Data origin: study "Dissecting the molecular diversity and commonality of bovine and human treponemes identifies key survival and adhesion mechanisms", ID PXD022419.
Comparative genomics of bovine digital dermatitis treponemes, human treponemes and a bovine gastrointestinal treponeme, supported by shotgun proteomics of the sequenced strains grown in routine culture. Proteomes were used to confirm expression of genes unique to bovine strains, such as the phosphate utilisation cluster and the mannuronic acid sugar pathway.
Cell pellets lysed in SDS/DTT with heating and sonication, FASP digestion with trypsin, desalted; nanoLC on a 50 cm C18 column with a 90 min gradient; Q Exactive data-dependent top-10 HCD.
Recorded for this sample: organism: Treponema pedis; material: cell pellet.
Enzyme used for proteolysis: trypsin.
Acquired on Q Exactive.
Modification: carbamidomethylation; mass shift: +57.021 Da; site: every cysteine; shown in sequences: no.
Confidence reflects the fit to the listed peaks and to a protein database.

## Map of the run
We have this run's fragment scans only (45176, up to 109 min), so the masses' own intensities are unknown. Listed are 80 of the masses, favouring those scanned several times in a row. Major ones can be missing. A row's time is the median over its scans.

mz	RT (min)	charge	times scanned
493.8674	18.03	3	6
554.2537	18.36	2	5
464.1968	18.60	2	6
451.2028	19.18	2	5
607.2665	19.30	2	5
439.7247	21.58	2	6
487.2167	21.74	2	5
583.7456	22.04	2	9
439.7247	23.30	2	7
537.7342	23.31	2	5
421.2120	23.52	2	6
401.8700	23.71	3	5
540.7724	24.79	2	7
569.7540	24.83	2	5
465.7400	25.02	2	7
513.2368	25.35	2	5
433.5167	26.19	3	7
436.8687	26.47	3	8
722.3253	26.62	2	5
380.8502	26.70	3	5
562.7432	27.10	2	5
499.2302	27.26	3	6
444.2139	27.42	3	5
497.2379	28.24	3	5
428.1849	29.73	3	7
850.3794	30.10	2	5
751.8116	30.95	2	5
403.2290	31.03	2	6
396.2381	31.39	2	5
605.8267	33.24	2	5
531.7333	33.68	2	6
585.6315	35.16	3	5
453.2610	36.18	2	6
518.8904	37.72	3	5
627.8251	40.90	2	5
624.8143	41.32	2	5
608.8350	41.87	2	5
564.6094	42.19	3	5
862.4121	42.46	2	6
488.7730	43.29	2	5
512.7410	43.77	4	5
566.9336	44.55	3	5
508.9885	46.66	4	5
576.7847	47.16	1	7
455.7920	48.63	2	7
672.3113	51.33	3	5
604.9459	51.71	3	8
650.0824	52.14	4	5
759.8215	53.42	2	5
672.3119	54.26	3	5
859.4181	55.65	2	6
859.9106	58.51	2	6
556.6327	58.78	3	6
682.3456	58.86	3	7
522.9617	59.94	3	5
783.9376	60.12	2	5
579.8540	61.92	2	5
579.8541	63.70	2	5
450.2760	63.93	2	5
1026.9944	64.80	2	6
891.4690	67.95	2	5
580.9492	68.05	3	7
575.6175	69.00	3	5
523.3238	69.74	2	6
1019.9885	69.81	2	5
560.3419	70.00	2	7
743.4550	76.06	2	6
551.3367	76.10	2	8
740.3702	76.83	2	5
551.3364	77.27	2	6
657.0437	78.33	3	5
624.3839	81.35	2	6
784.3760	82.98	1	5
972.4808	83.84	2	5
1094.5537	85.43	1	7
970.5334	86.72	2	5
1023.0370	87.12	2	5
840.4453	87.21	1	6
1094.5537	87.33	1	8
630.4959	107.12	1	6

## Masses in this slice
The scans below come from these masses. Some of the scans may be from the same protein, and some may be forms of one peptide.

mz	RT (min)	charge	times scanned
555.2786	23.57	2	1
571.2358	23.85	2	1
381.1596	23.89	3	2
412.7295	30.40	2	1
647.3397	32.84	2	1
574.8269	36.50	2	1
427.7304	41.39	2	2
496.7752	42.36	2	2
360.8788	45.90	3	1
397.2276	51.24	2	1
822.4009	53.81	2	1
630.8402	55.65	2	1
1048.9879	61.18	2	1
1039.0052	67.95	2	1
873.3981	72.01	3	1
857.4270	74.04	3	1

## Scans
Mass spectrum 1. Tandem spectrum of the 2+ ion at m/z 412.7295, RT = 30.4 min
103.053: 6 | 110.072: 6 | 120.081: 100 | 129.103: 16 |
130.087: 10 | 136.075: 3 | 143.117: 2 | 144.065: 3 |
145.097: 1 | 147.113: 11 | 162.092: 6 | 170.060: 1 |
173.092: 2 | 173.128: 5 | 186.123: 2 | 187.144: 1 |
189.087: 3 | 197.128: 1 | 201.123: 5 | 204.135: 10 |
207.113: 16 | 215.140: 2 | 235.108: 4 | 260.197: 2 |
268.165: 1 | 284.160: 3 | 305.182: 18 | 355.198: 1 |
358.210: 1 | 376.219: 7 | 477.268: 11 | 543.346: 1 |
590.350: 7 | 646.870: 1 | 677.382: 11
Fragment assignments: immonium F at 120.081; y1-H2O at 129.103; y1-NH3 at 130.087; internal TA-CO at 145.097; y1 at 147.113; internal TA at 173.092; internal SL-CO at 173.128; y2-H2O at 186.123; internal LT-CO at 187.144; internal LT-H2O at 197.128; internal SL at 201.123; y2 at 204.135; a2 at 207.113; internal LT at 215.140; b2 at 235.108; y3 at 305.182; y4-H2O at 358.210; y4 at 376.219; y5 at 477.268; y6 at 590.350; y7 at 677.382
Leading candidate: FSLTATGK, very high
Protein: Large ribosomal subunit protein bL35 (rpmI, S6A961, Treponema pedis)

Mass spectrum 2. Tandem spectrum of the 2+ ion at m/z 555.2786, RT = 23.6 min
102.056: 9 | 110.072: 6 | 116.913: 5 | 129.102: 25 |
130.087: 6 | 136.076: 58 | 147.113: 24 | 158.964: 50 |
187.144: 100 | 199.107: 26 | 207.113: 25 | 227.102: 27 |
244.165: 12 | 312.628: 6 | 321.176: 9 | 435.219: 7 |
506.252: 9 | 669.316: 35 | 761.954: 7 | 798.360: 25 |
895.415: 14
Fragment assignments: immonium E at 102.056; y1-H2O at 129.102; y1-NH3 at 130.087; immonium Y at 136.076; y1 at 147.113; a2 at 187.144; internal PE-CO at 199.107; internal PE at 227.102; y3 at 321.176; y4 at 435.219; y5 at 506.252; y6 at 669.316; y7 at 798.360; y8 at 895.415
Leading candidate: TIPEYANSSK, very high
Protein: Formate/nitrite transporter (TPE_0775, S6A358, Treponema pedis)

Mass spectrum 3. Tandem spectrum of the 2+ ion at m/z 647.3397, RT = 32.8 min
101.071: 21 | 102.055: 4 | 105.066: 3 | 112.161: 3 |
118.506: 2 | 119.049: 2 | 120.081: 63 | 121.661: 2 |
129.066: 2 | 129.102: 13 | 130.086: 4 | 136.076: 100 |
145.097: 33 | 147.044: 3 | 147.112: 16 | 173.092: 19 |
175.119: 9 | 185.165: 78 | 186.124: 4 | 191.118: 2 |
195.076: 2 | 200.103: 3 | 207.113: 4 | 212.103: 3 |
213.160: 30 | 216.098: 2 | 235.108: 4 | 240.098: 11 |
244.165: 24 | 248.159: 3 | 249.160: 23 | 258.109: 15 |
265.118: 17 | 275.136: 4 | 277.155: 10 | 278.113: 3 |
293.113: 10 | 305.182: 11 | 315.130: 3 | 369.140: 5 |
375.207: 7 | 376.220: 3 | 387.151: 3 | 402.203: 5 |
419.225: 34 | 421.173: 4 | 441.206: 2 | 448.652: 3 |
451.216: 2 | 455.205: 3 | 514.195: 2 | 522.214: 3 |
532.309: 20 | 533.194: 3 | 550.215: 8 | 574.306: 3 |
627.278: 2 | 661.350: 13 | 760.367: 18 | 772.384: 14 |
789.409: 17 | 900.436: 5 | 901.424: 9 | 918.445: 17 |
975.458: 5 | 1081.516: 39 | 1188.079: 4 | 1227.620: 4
Fragment assignments: immonium Q at 101.071; immonium E at 102.055; y1-H2O at 129.102; y1-NH3 at 130.086; immonium Y at 136.076; y1 at 147.112; a2 at 185.165; b2 at 213.160; internal EQ-H2O at 240.098; y2 at 248.159; internal LY-CO at 249.160; internal EQ at 258.109; internal YE-CO at 265.118; internal LY at 277.155; internal YE at 293.113; y3 at 305.182; internal EQE-H2O at 369.140; b3 at 376.220; internal EQE at 387.151; y4-NH3 at 402.203; y4 at 419.225; internal YEQ at 421.173; y8-NH3(2+) at 451.216; y5 at 532.309; internal YEQE at 550.215; y6 at 661.350; y7-NH3 at 772.384; y7 at 789.409; y8-H2O at 900.436; y8-NH3 at 901.424; y8 at 918.445; y9 at 1081.516
Leading candidate: VLYEQEINGTK, very high
Protein: Uncharacterized protein (TPE_2619, S6A560, Treponema pedis)

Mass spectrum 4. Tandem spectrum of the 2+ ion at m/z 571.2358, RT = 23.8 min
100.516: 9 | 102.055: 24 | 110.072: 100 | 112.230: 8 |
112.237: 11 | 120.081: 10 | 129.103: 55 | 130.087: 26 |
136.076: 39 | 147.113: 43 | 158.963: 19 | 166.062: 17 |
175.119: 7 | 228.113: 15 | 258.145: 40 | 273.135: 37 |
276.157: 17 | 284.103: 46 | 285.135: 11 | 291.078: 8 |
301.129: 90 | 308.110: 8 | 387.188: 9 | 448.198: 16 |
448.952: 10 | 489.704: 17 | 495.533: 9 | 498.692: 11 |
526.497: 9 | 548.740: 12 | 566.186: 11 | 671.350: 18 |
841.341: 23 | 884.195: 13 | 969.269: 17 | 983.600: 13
Fragment assignments: immonium E at 102.055; immonium H at 110.072; immonium F at 120.081; y1-H2O at 129.103; y1-NH3 at 130.087; immonium Y at 136.076; y1 at 147.113; y2-H2O at 258.145; a2 at 273.135; y2 at 276.157; internal HF at 285.135; b2 at 301.129; y3-H2O at 387.188; b3 at 448.198; y7(2+) at 489.704; y6 at 841.341
Leading candidate: YHFCEEEK, very high
Protein: Hemerythrin (TPE_2146, S5ZW94, Treponema pedis)

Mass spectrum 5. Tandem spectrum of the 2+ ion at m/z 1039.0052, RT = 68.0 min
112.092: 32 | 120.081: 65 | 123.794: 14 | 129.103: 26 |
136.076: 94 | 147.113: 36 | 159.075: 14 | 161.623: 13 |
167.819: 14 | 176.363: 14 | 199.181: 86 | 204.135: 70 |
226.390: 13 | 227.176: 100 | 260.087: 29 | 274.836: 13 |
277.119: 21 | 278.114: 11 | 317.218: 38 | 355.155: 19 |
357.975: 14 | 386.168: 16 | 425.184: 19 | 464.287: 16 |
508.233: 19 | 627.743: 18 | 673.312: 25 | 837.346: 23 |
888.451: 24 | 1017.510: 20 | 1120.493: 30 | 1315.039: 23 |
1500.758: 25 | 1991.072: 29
Fragment assignments: immonium F at 120.081; y1-H2O at 129.103; immonium Y at 136.076; y1 at 147.113; internal AS at 159.075; a2 at 199.181; y2 at 204.135; b2 at 227.176; internal SGD at 260.087; internal EF at 277.119; internal YN at 278.114; y3 at 317.218; internal FYN at 425.184; y4 at 464.287; y8 at 1017.510
Leading candidate: ILASGDM[+15.9949]DAGIEFYNFLGK, high
Protein: Hemerythrin (TPE_2146, S5ZW94, Treponema pedis)

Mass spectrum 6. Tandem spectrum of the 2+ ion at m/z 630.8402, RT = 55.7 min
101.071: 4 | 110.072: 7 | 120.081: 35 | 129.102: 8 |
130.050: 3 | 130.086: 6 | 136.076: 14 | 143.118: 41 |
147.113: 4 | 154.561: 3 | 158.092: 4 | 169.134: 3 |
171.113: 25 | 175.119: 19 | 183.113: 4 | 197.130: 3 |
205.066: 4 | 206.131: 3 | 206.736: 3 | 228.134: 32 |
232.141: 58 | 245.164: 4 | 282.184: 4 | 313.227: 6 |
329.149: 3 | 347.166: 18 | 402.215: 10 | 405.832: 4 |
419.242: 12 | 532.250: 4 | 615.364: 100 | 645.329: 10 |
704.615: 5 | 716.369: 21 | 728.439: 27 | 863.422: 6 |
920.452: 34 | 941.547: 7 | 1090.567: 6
Fragment assignments: immonium F at 120.081; a2 at 143.118; y1-NH3 at 158.092; b2 at 171.113; y1 at 175.119; b3 at 228.134; y2 at 232.141; y3 at 347.166; y5 at 532.250; y6 at 645.329; y7 at 716.369; y9 at 920.452; y11 at 1090.567
Leading candidate: GIGLGFALNAN[+0.9840]GR, very high
Protein: Outer membrane protein beta-barrel domain-containing protein (TPE_1374, S6A8I1, Treponema pedis)

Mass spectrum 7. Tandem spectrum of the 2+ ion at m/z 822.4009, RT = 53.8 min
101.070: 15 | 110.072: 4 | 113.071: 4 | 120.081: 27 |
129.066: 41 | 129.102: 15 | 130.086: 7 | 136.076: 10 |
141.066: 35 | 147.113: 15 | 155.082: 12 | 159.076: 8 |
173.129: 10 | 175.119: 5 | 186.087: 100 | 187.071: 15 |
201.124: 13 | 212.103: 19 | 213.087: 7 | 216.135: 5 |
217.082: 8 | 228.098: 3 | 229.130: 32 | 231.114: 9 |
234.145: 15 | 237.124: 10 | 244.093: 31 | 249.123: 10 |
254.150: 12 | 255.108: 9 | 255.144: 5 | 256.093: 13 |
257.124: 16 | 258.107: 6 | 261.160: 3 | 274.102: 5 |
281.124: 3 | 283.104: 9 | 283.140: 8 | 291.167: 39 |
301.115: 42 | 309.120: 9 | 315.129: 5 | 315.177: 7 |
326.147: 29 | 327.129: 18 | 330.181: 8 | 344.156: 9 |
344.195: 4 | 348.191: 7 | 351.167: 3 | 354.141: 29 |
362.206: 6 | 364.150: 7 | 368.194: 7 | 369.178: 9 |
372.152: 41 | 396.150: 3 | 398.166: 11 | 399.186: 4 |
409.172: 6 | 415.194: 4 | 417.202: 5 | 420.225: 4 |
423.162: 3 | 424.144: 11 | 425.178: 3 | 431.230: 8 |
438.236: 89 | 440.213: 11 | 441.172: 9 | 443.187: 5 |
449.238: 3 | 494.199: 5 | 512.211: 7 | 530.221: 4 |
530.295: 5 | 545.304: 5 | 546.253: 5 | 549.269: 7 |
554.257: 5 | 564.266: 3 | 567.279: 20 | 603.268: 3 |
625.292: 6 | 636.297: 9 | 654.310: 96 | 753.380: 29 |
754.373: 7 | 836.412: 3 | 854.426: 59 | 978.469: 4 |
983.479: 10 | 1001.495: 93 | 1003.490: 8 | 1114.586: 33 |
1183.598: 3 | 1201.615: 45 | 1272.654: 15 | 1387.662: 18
Fragment assignments: a2 at 101.070; immonium F at 120.081; b2 at 129.066; y1-H2O at 129.102; y1-NH3 at 130.086; internal AS-H2O at 141.066; y1 at 147.113; internal AS at 159.076; internal SL-CO at 173.129; b3 at 186.087; internal AD at 187.071; internal SL at 201.124; y2-H2O at 216.135; internal SE at 217.082; a4 at 229.130; internal FT-H2O at 231.114; y2 at 234.145; internal GAD at 244.093; internal FT at 249.123; internal DAS-H2O at 256.093; b4 at 257.124; internal ADA at 258.107; internal LF at 261.160; internal DAS at 274.102; y3 at 291.167; internal GGAD at 301.115; internal GADA at 315.129; internal SLF-H2O at 330.181; a5 at 344.156; internal LFT-H2O at 344.195; internal SLF at 348.191; b5-H2O at 354.141; internal LFT at 362.206; internal SEF at 364.150; b5 at 372.152; a6 at 415.194; y4-H2O at 420.225; b6-H2O at 425.178; y4 at 438.236; b6 at 443.187; internal SLFT at 449.238; b7-H2O at 512.211; b7 at 530.221; y5-H2O at 549.269; y5 at 567.279; b8-H2O at 625.292; y6-H2O at 636.297; y6 at 654.310; y7 at 753.380; y8-H2O at 836.412; y8 at 854.426; y9-H2O at 983.479; y9 at 1001.495; y10 at 1114.586; y11-H2O at 1183.598; y11 at 1201.615; y12 at 1272.654
Leading candidate: AGGADASLFTVSEFGSK, very high
Protein: Flavodoxin (TPE_0563, S6A818, Treponema pedis)

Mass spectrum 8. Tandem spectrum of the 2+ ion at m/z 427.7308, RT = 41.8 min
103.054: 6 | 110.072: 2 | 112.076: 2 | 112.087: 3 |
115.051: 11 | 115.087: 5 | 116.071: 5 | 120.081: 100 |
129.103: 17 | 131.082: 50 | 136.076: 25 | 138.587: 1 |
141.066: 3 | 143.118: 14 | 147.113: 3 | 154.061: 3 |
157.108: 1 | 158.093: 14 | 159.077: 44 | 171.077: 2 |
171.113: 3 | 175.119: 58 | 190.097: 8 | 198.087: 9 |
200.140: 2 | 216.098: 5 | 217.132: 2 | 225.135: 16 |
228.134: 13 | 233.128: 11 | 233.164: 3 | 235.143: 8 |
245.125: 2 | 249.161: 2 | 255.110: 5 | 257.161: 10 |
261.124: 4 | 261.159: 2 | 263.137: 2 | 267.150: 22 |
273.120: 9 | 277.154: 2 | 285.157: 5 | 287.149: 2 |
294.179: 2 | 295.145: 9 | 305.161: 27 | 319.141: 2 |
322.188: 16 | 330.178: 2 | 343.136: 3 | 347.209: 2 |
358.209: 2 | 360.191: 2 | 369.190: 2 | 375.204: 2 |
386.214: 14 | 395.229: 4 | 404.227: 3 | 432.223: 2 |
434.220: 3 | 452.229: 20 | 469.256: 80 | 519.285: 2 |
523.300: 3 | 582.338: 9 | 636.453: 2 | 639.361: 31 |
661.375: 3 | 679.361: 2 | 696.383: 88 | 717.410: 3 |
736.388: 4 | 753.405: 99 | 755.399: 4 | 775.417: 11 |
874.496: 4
Fragment assignments: immonium R-NH3 at 112.087; internal GG at 115.051; immonium F at 120.081; a2 at 131.082; b2-H2O at 141.066; internal GI-CO at 143.118; y1-H2O at 157.108; y1-NH3 at 158.093; b2 at 159.077; internal GI at 171.113; y1 at 175.119; b3-H2O at 198.087; b3 at 216.098; internal GGI at 228.134; internal IF-CO at 233.164; a4 at 245.125; b4-H2O at 255.110; internal IF at 261.159; internal FF-CO at 267.150; b4 at 273.120; internal GGGI at 285.157; internal FF at 295.145; y2-NH3 at 305.161; y2 at 322.188; internal GGIF at 375.204; y3-NH3 at 452.229; y3 at 469.256; y4 at 582.338; y5 at 639.361; y6-NH3 at 679.361; y6 at 696.383; y7 at 753.405
Leading candidate: TGGGIFFR, very high
Protein: Outer membrane protein beta-barrel domain-containing protein (TPE_1374, S6A8I1, Treponema pedis)

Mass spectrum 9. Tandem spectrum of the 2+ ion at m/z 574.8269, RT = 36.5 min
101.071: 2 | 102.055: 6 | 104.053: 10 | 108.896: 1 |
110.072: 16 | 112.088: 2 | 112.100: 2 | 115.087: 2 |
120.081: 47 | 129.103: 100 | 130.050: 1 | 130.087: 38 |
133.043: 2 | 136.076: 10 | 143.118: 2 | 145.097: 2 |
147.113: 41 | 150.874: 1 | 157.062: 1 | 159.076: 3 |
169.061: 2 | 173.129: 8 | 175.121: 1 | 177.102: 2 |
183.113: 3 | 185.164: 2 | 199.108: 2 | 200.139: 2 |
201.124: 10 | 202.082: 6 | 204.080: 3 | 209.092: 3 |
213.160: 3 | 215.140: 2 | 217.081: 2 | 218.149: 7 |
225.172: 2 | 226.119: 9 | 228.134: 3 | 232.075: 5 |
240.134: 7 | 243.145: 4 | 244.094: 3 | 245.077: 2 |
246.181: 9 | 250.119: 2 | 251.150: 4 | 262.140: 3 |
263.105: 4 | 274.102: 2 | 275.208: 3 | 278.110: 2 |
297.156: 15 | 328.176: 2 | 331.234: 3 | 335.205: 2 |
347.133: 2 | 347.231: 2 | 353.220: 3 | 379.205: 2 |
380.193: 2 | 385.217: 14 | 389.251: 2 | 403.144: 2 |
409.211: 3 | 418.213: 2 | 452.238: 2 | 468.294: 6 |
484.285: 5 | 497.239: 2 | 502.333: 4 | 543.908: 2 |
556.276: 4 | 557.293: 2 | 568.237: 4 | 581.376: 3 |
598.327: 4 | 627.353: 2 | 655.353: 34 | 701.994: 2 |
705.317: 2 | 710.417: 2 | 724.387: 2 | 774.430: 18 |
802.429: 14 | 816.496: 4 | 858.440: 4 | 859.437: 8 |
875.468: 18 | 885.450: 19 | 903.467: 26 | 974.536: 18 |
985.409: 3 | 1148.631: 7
Fragment assignments: immonium R-NH3 at 112.088; immonium F at 120.081; y1-H2O at 129.103; y1-NH3 at 130.087; y1 at 147.113; y2 at 246.181; b6(2+) at 328.176; y3 at 347.231; b3 at 385.217; b8(2+) at 452.238; b4 at 484.285; b5 at 598.327; a6 at 627.353; b6 at 655.353; a7 at 774.430; b7 at 802.429; a8 at 875.468; b8-H2O at 885.450; b8 at 903.467; y9-H2O at 974.536
Leading candidate: RLDVNGFTVK, very high
Protein: Outer membrane protein beta-barrel domain-containing protein (TPE_1374, S6A8I1, Treponema pedis)

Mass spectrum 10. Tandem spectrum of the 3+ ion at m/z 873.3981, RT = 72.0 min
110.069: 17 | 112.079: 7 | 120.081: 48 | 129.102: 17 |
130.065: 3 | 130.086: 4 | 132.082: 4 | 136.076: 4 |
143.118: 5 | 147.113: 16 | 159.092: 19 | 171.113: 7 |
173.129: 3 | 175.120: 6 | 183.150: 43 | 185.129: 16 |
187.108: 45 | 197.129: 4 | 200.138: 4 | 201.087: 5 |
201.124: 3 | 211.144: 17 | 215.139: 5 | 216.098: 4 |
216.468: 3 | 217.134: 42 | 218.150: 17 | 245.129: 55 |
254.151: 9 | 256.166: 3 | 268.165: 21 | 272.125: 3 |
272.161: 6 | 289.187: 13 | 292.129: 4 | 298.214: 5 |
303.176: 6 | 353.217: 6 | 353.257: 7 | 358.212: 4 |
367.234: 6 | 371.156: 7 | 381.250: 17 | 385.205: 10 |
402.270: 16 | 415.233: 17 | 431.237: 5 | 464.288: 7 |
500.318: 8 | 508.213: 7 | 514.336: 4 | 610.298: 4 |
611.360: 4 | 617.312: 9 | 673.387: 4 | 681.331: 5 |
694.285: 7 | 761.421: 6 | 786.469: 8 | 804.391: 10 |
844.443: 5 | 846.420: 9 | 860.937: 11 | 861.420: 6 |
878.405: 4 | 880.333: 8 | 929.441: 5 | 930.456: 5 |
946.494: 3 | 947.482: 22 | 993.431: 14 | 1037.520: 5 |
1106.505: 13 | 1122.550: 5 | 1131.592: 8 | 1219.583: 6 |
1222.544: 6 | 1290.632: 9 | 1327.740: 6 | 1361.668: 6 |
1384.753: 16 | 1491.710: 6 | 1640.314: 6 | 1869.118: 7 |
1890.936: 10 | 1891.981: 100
Fragment assignments: immonium F at 120.081; immonium Y at 136.076; immonium W at 159.092; y1 at 175.120; b2 at 185.129; b3 at 298.214; y2 at 303.176; y3 at 431.237; y4 at 617.312; y6 at 846.420
Leading candidate: IALFGSYEWADGEWM[+15.9949]QTWQQR, low
Protein: Flavodoxin (TPE_0563, S6A818, Treponema pedis), if the peptide is right
Another precursor seems to contribute: FPIGLTVPGSEHGEGELILAAELAAK/3 at m/z 873.81, with y1 at 147.113; y2 at 218.150; b2 at 245.129; y3 at 289.187; b3 at 358.212; y4 at 402.270; b4 at 415.233; y7 at 673.387; y8 at 786.469; y19 at 1891.981

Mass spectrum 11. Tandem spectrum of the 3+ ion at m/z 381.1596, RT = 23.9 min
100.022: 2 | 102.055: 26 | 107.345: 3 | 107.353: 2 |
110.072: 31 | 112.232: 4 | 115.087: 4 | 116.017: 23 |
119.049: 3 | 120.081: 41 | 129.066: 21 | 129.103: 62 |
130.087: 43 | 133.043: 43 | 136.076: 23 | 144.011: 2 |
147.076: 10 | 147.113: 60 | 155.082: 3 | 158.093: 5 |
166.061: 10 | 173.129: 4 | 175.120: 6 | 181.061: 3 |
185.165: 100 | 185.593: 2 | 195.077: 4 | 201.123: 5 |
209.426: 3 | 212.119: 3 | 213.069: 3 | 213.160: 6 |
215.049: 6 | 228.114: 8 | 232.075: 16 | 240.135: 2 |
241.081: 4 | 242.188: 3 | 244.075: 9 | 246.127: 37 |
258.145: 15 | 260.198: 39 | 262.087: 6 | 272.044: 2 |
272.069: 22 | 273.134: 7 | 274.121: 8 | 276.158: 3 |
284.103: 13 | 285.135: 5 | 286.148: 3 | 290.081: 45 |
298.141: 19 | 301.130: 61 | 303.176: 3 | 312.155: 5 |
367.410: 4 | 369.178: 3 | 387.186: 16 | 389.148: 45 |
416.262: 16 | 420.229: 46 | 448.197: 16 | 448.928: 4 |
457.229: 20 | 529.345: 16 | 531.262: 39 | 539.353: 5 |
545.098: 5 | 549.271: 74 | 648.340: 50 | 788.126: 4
The same neutral mass as scan 4, in a different charge state and at about the same time. Shared peaks include that scan's b2, b3, y1 and y2.
Fragment assignments: immonium E at 102.055; immonium H at 110.072; immonium F at 120.081; y1-H2O at 129.103; y1-NH3 at 130.087; immonium C(cam) at 133.043; immonium Y at 136.076; y1 at 147.113; y2-H2O at 258.145; a2 at 273.134; y2 at 276.158; b2 at 301.130; y3-H2O at 387.186; b3 at 448.197
Leading candidate: YHFCEEEK, high
Protein: Hemerythrin (TPE_2146, S5ZW94, Treponema pedis)

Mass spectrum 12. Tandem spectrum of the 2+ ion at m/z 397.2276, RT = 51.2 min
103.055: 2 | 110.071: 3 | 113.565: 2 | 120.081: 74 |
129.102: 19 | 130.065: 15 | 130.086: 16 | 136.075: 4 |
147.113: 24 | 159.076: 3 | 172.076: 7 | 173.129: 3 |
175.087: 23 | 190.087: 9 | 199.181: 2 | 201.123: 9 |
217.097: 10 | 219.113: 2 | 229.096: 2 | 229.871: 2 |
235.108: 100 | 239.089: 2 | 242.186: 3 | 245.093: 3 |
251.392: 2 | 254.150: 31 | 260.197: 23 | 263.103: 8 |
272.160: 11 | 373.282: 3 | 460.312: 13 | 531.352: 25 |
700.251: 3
Fragment assignments: immonium F at 120.081; y1-H2O at 129.102; y1-NH3 at 130.086; y1 at 147.113; internal AS at 159.076; internal SL-CO at 173.129; internal SL at 201.123; internal FA at 219.113; a2 at 235.108; y2-H2O at 242.186; b2-H2O at 245.093; internal ASL-H2O at 254.150; y2 at 260.197; b2 at 263.103; internal ASL at 272.160; y3 at 373.282; y4 at 460.312; y5 at 531.352
Leading candidate: DFASLLK, high
Protein: Hemerythrin (TPE_2146, S5ZW94, Treponema pedis)

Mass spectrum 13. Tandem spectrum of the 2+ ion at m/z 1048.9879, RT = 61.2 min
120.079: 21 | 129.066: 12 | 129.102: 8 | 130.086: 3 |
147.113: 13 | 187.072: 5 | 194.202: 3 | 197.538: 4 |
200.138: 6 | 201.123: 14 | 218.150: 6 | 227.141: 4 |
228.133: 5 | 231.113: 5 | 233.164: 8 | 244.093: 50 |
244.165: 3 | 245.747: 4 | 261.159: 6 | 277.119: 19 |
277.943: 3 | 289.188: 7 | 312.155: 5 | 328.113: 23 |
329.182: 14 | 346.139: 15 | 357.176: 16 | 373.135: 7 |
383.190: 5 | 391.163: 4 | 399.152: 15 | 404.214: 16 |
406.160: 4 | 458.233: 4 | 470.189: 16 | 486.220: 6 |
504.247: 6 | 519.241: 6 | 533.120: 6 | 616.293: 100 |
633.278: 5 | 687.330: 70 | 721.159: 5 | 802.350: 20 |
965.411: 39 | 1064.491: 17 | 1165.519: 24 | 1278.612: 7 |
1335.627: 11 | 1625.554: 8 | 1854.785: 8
Fragment assignments: immonium F at 120.079; b2 at 129.066; y1-H2O at 129.102; y1-NH3 at 130.086; y1 at 147.113; internal AD at 187.072; y2-H2O at 200.138; y2-NH3 at 201.123; y2 at 218.150; internal LF-CO at 233.164; b3 at 244.093; internal LF at 261.159; internal FE at 277.119; y3 at 289.188; internal PDD at 328.113; a4 at 329.182; b4 at 357.176; internal DDAA at 373.135; internal DAPD at 399.152; y4 at 404.214; internal FEE at 406.160; internal PDDAA at 470.189; b5 at 504.247; y5 at 519.241; y6 at 616.293; b6 at 633.278; y7 at 687.330; y8 at 802.350; y9 at 965.411; y10 at 1064.491; y11 at 1165.519; y12 at 1278.612; y13 at 1335.627
Leading candidate: GADLFEEGLTVYDAPDDAAK, very high
Protein: Flavodoxin (TPE_0563, S6A818, Treponema pedis)

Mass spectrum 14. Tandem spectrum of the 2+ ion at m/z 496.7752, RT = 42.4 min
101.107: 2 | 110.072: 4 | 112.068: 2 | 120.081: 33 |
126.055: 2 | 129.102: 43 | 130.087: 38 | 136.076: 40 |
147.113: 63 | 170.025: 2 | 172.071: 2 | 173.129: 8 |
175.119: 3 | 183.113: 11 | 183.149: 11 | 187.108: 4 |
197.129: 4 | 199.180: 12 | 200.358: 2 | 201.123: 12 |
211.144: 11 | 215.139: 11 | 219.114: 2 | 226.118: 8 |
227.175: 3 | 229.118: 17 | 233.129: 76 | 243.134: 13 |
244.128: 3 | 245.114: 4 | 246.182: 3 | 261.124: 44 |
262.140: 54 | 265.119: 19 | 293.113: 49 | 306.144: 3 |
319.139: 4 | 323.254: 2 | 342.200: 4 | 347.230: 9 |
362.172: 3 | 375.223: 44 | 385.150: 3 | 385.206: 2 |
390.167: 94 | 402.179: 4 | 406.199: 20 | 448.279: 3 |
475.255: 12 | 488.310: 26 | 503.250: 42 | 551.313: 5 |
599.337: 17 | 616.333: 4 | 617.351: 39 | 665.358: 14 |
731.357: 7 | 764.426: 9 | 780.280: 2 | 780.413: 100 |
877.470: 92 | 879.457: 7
Compared with scan 9, this peptide measures about 156.10 Da lighter. The peaks in common include that scan's y1, y2 and y3. Shifted by that mass: scan 9's b3 to 229.118 (b2 here).
Fragment assignments: immonium K at 101.107; immonium F at 120.081; y1-H2O at 129.102; y1-NH3 at 130.087; y1 at 147.113; a2 at 201.123; b2 at 229.118; y2 at 246.182; y3 at 347.230; y5 at 551.313; y6 at 665.358; y7 at 764.426; y8 at 879.457
Leading candidate: LDVNGFTVK, very high
Protein: Outer membrane protein beta-barrel domain-containing protein (TPE_1374, S6A8I1, Treponema pedis)
Another precursor seems to contribute: IPYEILDK/2 at m/z 495.78, with b2 at 211.144; y2 at 262.140; y3 at 375.223; y4 at 488.310; b4 at 503.250; b5 at 616.333; y5 at 617.351; y6 at 780.413; y7 at 877.470

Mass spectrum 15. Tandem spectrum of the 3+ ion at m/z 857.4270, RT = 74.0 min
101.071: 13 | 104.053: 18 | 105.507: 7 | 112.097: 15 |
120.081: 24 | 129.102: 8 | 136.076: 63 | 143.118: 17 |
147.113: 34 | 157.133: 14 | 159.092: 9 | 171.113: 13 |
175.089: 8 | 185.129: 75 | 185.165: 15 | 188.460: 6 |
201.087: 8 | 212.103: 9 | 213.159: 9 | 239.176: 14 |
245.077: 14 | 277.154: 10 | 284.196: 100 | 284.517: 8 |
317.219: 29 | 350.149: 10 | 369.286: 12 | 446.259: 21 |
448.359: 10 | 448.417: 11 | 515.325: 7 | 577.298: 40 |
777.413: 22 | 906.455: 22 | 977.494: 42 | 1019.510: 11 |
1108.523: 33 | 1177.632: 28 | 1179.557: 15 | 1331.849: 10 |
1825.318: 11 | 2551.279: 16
Fragment assignments: immonium Q at 101.071; immonium M at 104.053; y1-H2O at 129.102; immonium Y at 136.076; internal AV-CO at 143.118; y1 at 147.113; a2 at 157.133; immonium W at 159.092; internal AV at 171.113; b2 at 185.129; internal VI-CO at 185.165; internal AE at 201.087; internal VI at 213.159; internal IY at 277.154; b3 at 284.196; y3 at 317.219; internal YW at 350.149; y4 at 446.259; y5 at 577.298; y7 at 777.413; y8 at 906.455; y9 at 977.494; y10 at 1108.523; y11 at 1179.557
Leading candidate: IAVIYWSGTGNTQAMAESIMEGLK, high
Protein: Flavodoxin (TPE_0563, S6A818, Treponema pedis)

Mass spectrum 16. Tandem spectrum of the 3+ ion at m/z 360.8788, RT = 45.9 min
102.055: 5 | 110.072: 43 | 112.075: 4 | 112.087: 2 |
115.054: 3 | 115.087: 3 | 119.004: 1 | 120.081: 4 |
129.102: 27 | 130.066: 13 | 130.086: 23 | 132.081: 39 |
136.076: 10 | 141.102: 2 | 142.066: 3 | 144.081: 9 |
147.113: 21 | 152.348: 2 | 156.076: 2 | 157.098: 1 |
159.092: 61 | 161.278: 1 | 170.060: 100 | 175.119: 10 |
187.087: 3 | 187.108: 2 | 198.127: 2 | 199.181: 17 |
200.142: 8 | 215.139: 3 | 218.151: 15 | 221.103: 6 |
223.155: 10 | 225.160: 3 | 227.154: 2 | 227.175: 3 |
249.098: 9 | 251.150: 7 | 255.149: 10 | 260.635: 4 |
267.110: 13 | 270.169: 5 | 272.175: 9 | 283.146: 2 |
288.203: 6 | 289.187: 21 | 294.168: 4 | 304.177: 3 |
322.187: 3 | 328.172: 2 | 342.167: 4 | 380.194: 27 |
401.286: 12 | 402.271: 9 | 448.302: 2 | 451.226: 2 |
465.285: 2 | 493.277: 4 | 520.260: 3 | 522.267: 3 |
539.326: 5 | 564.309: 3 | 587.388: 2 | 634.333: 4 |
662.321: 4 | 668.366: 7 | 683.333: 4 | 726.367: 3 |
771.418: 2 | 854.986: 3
Fragment assignments: immonium E at 102.055; immonium H at 110.072; y1-H2O at 129.102; y1-NH3 at 130.086; y1 at 147.113; immonium W at 159.092; y2 at 218.151; y5(2+) at 270.169; a2 at 272.175; y3 at 289.187; internal HIA at 322.187; internal LEH at 380.194; y4 at 402.271; internal LLEH at 493.277; y5 at 539.326; y6 at 668.366
Leading candidate: WLLEHIAAK, very high
Protein: Hemerythrin (TPE_2146, S5ZW94, Treponema pedis)

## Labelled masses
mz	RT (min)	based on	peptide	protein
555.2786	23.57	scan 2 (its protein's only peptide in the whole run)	TIPEYANSSK	Formate/nitrite transporter (S6A358) (rests on one peptide)
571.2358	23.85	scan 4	YHFCEEEK	Hemerythrin (S5ZW94)
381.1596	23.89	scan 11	YHFCEEEK	Hemerythrin (S5ZW94)
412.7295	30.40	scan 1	FSLTATGK	rpmI
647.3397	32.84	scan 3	VLYEQEINGTK	Uncharacterized protein (S6A560)
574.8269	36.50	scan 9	RLDVNGFTVK	Outer membrane protein beta-barrel domain-containing protein (S6A8I1)
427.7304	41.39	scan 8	TGGGIFFR	Outer membrane protein beta-barrel domain-containing protein (S6A8I1)
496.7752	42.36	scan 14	LDVNGFTVK	Outer membrane protein beta-barrel domain-containing protein (S6A8I1)
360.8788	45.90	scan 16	WLLEHIAAK	Hemerythrin (S5ZW94)
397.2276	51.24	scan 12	DFASLLK	Hemerythrin (S5ZW94)
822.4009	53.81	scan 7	AGGADASLFTVSEFGSK	Flavodoxin (S6A818)
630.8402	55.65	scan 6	GIGLGFALNAN[+0.9840]GR	Outer membrane protein beta-barrel domain-containing protein (S6A8I1)
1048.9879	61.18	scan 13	GADLFEEGLTVYDAPDDAAK	Flavodoxin (S6A818)
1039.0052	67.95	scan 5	ILASGDM[+15.9949]DAGIEFYNFLGK	Hemerythrin (S5ZW94)
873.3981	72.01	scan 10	IALFGSYEWADGEWM[+15.9949]QTWQQR (uncertain)	Flavodoxin (S6A818), if the peptide is right
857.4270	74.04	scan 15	IAVIYWSGTGNTQAMAESIMEGLK	Flavodoxin (S6A818)

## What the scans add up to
- Scans 4, 5, 11, 12 and 16: 4 peptides of Hemerythrin (TPE_2146, S5ZW94, Treponema pedis). These scans cover residues 38-44, 67-74 and 104-131 of its 148 residues.
- Scans 6, 8, 9 and 14: 4 peptides of Outer membrane protein beta-barrel domain-containing protein (TPE_1374, S6A8I1, Treponema pedis). These scans cover residues 28-40, 63-70 and 154-163 of its 179 residues.
- Scans 7, 13 and 15: 3 peptides of Flavodoxin (TPE_0563, S6A818, Treponema pedis). These scans cover residues 4-44 and 110-129 of its 141 residues. Scan 10 may belong here too.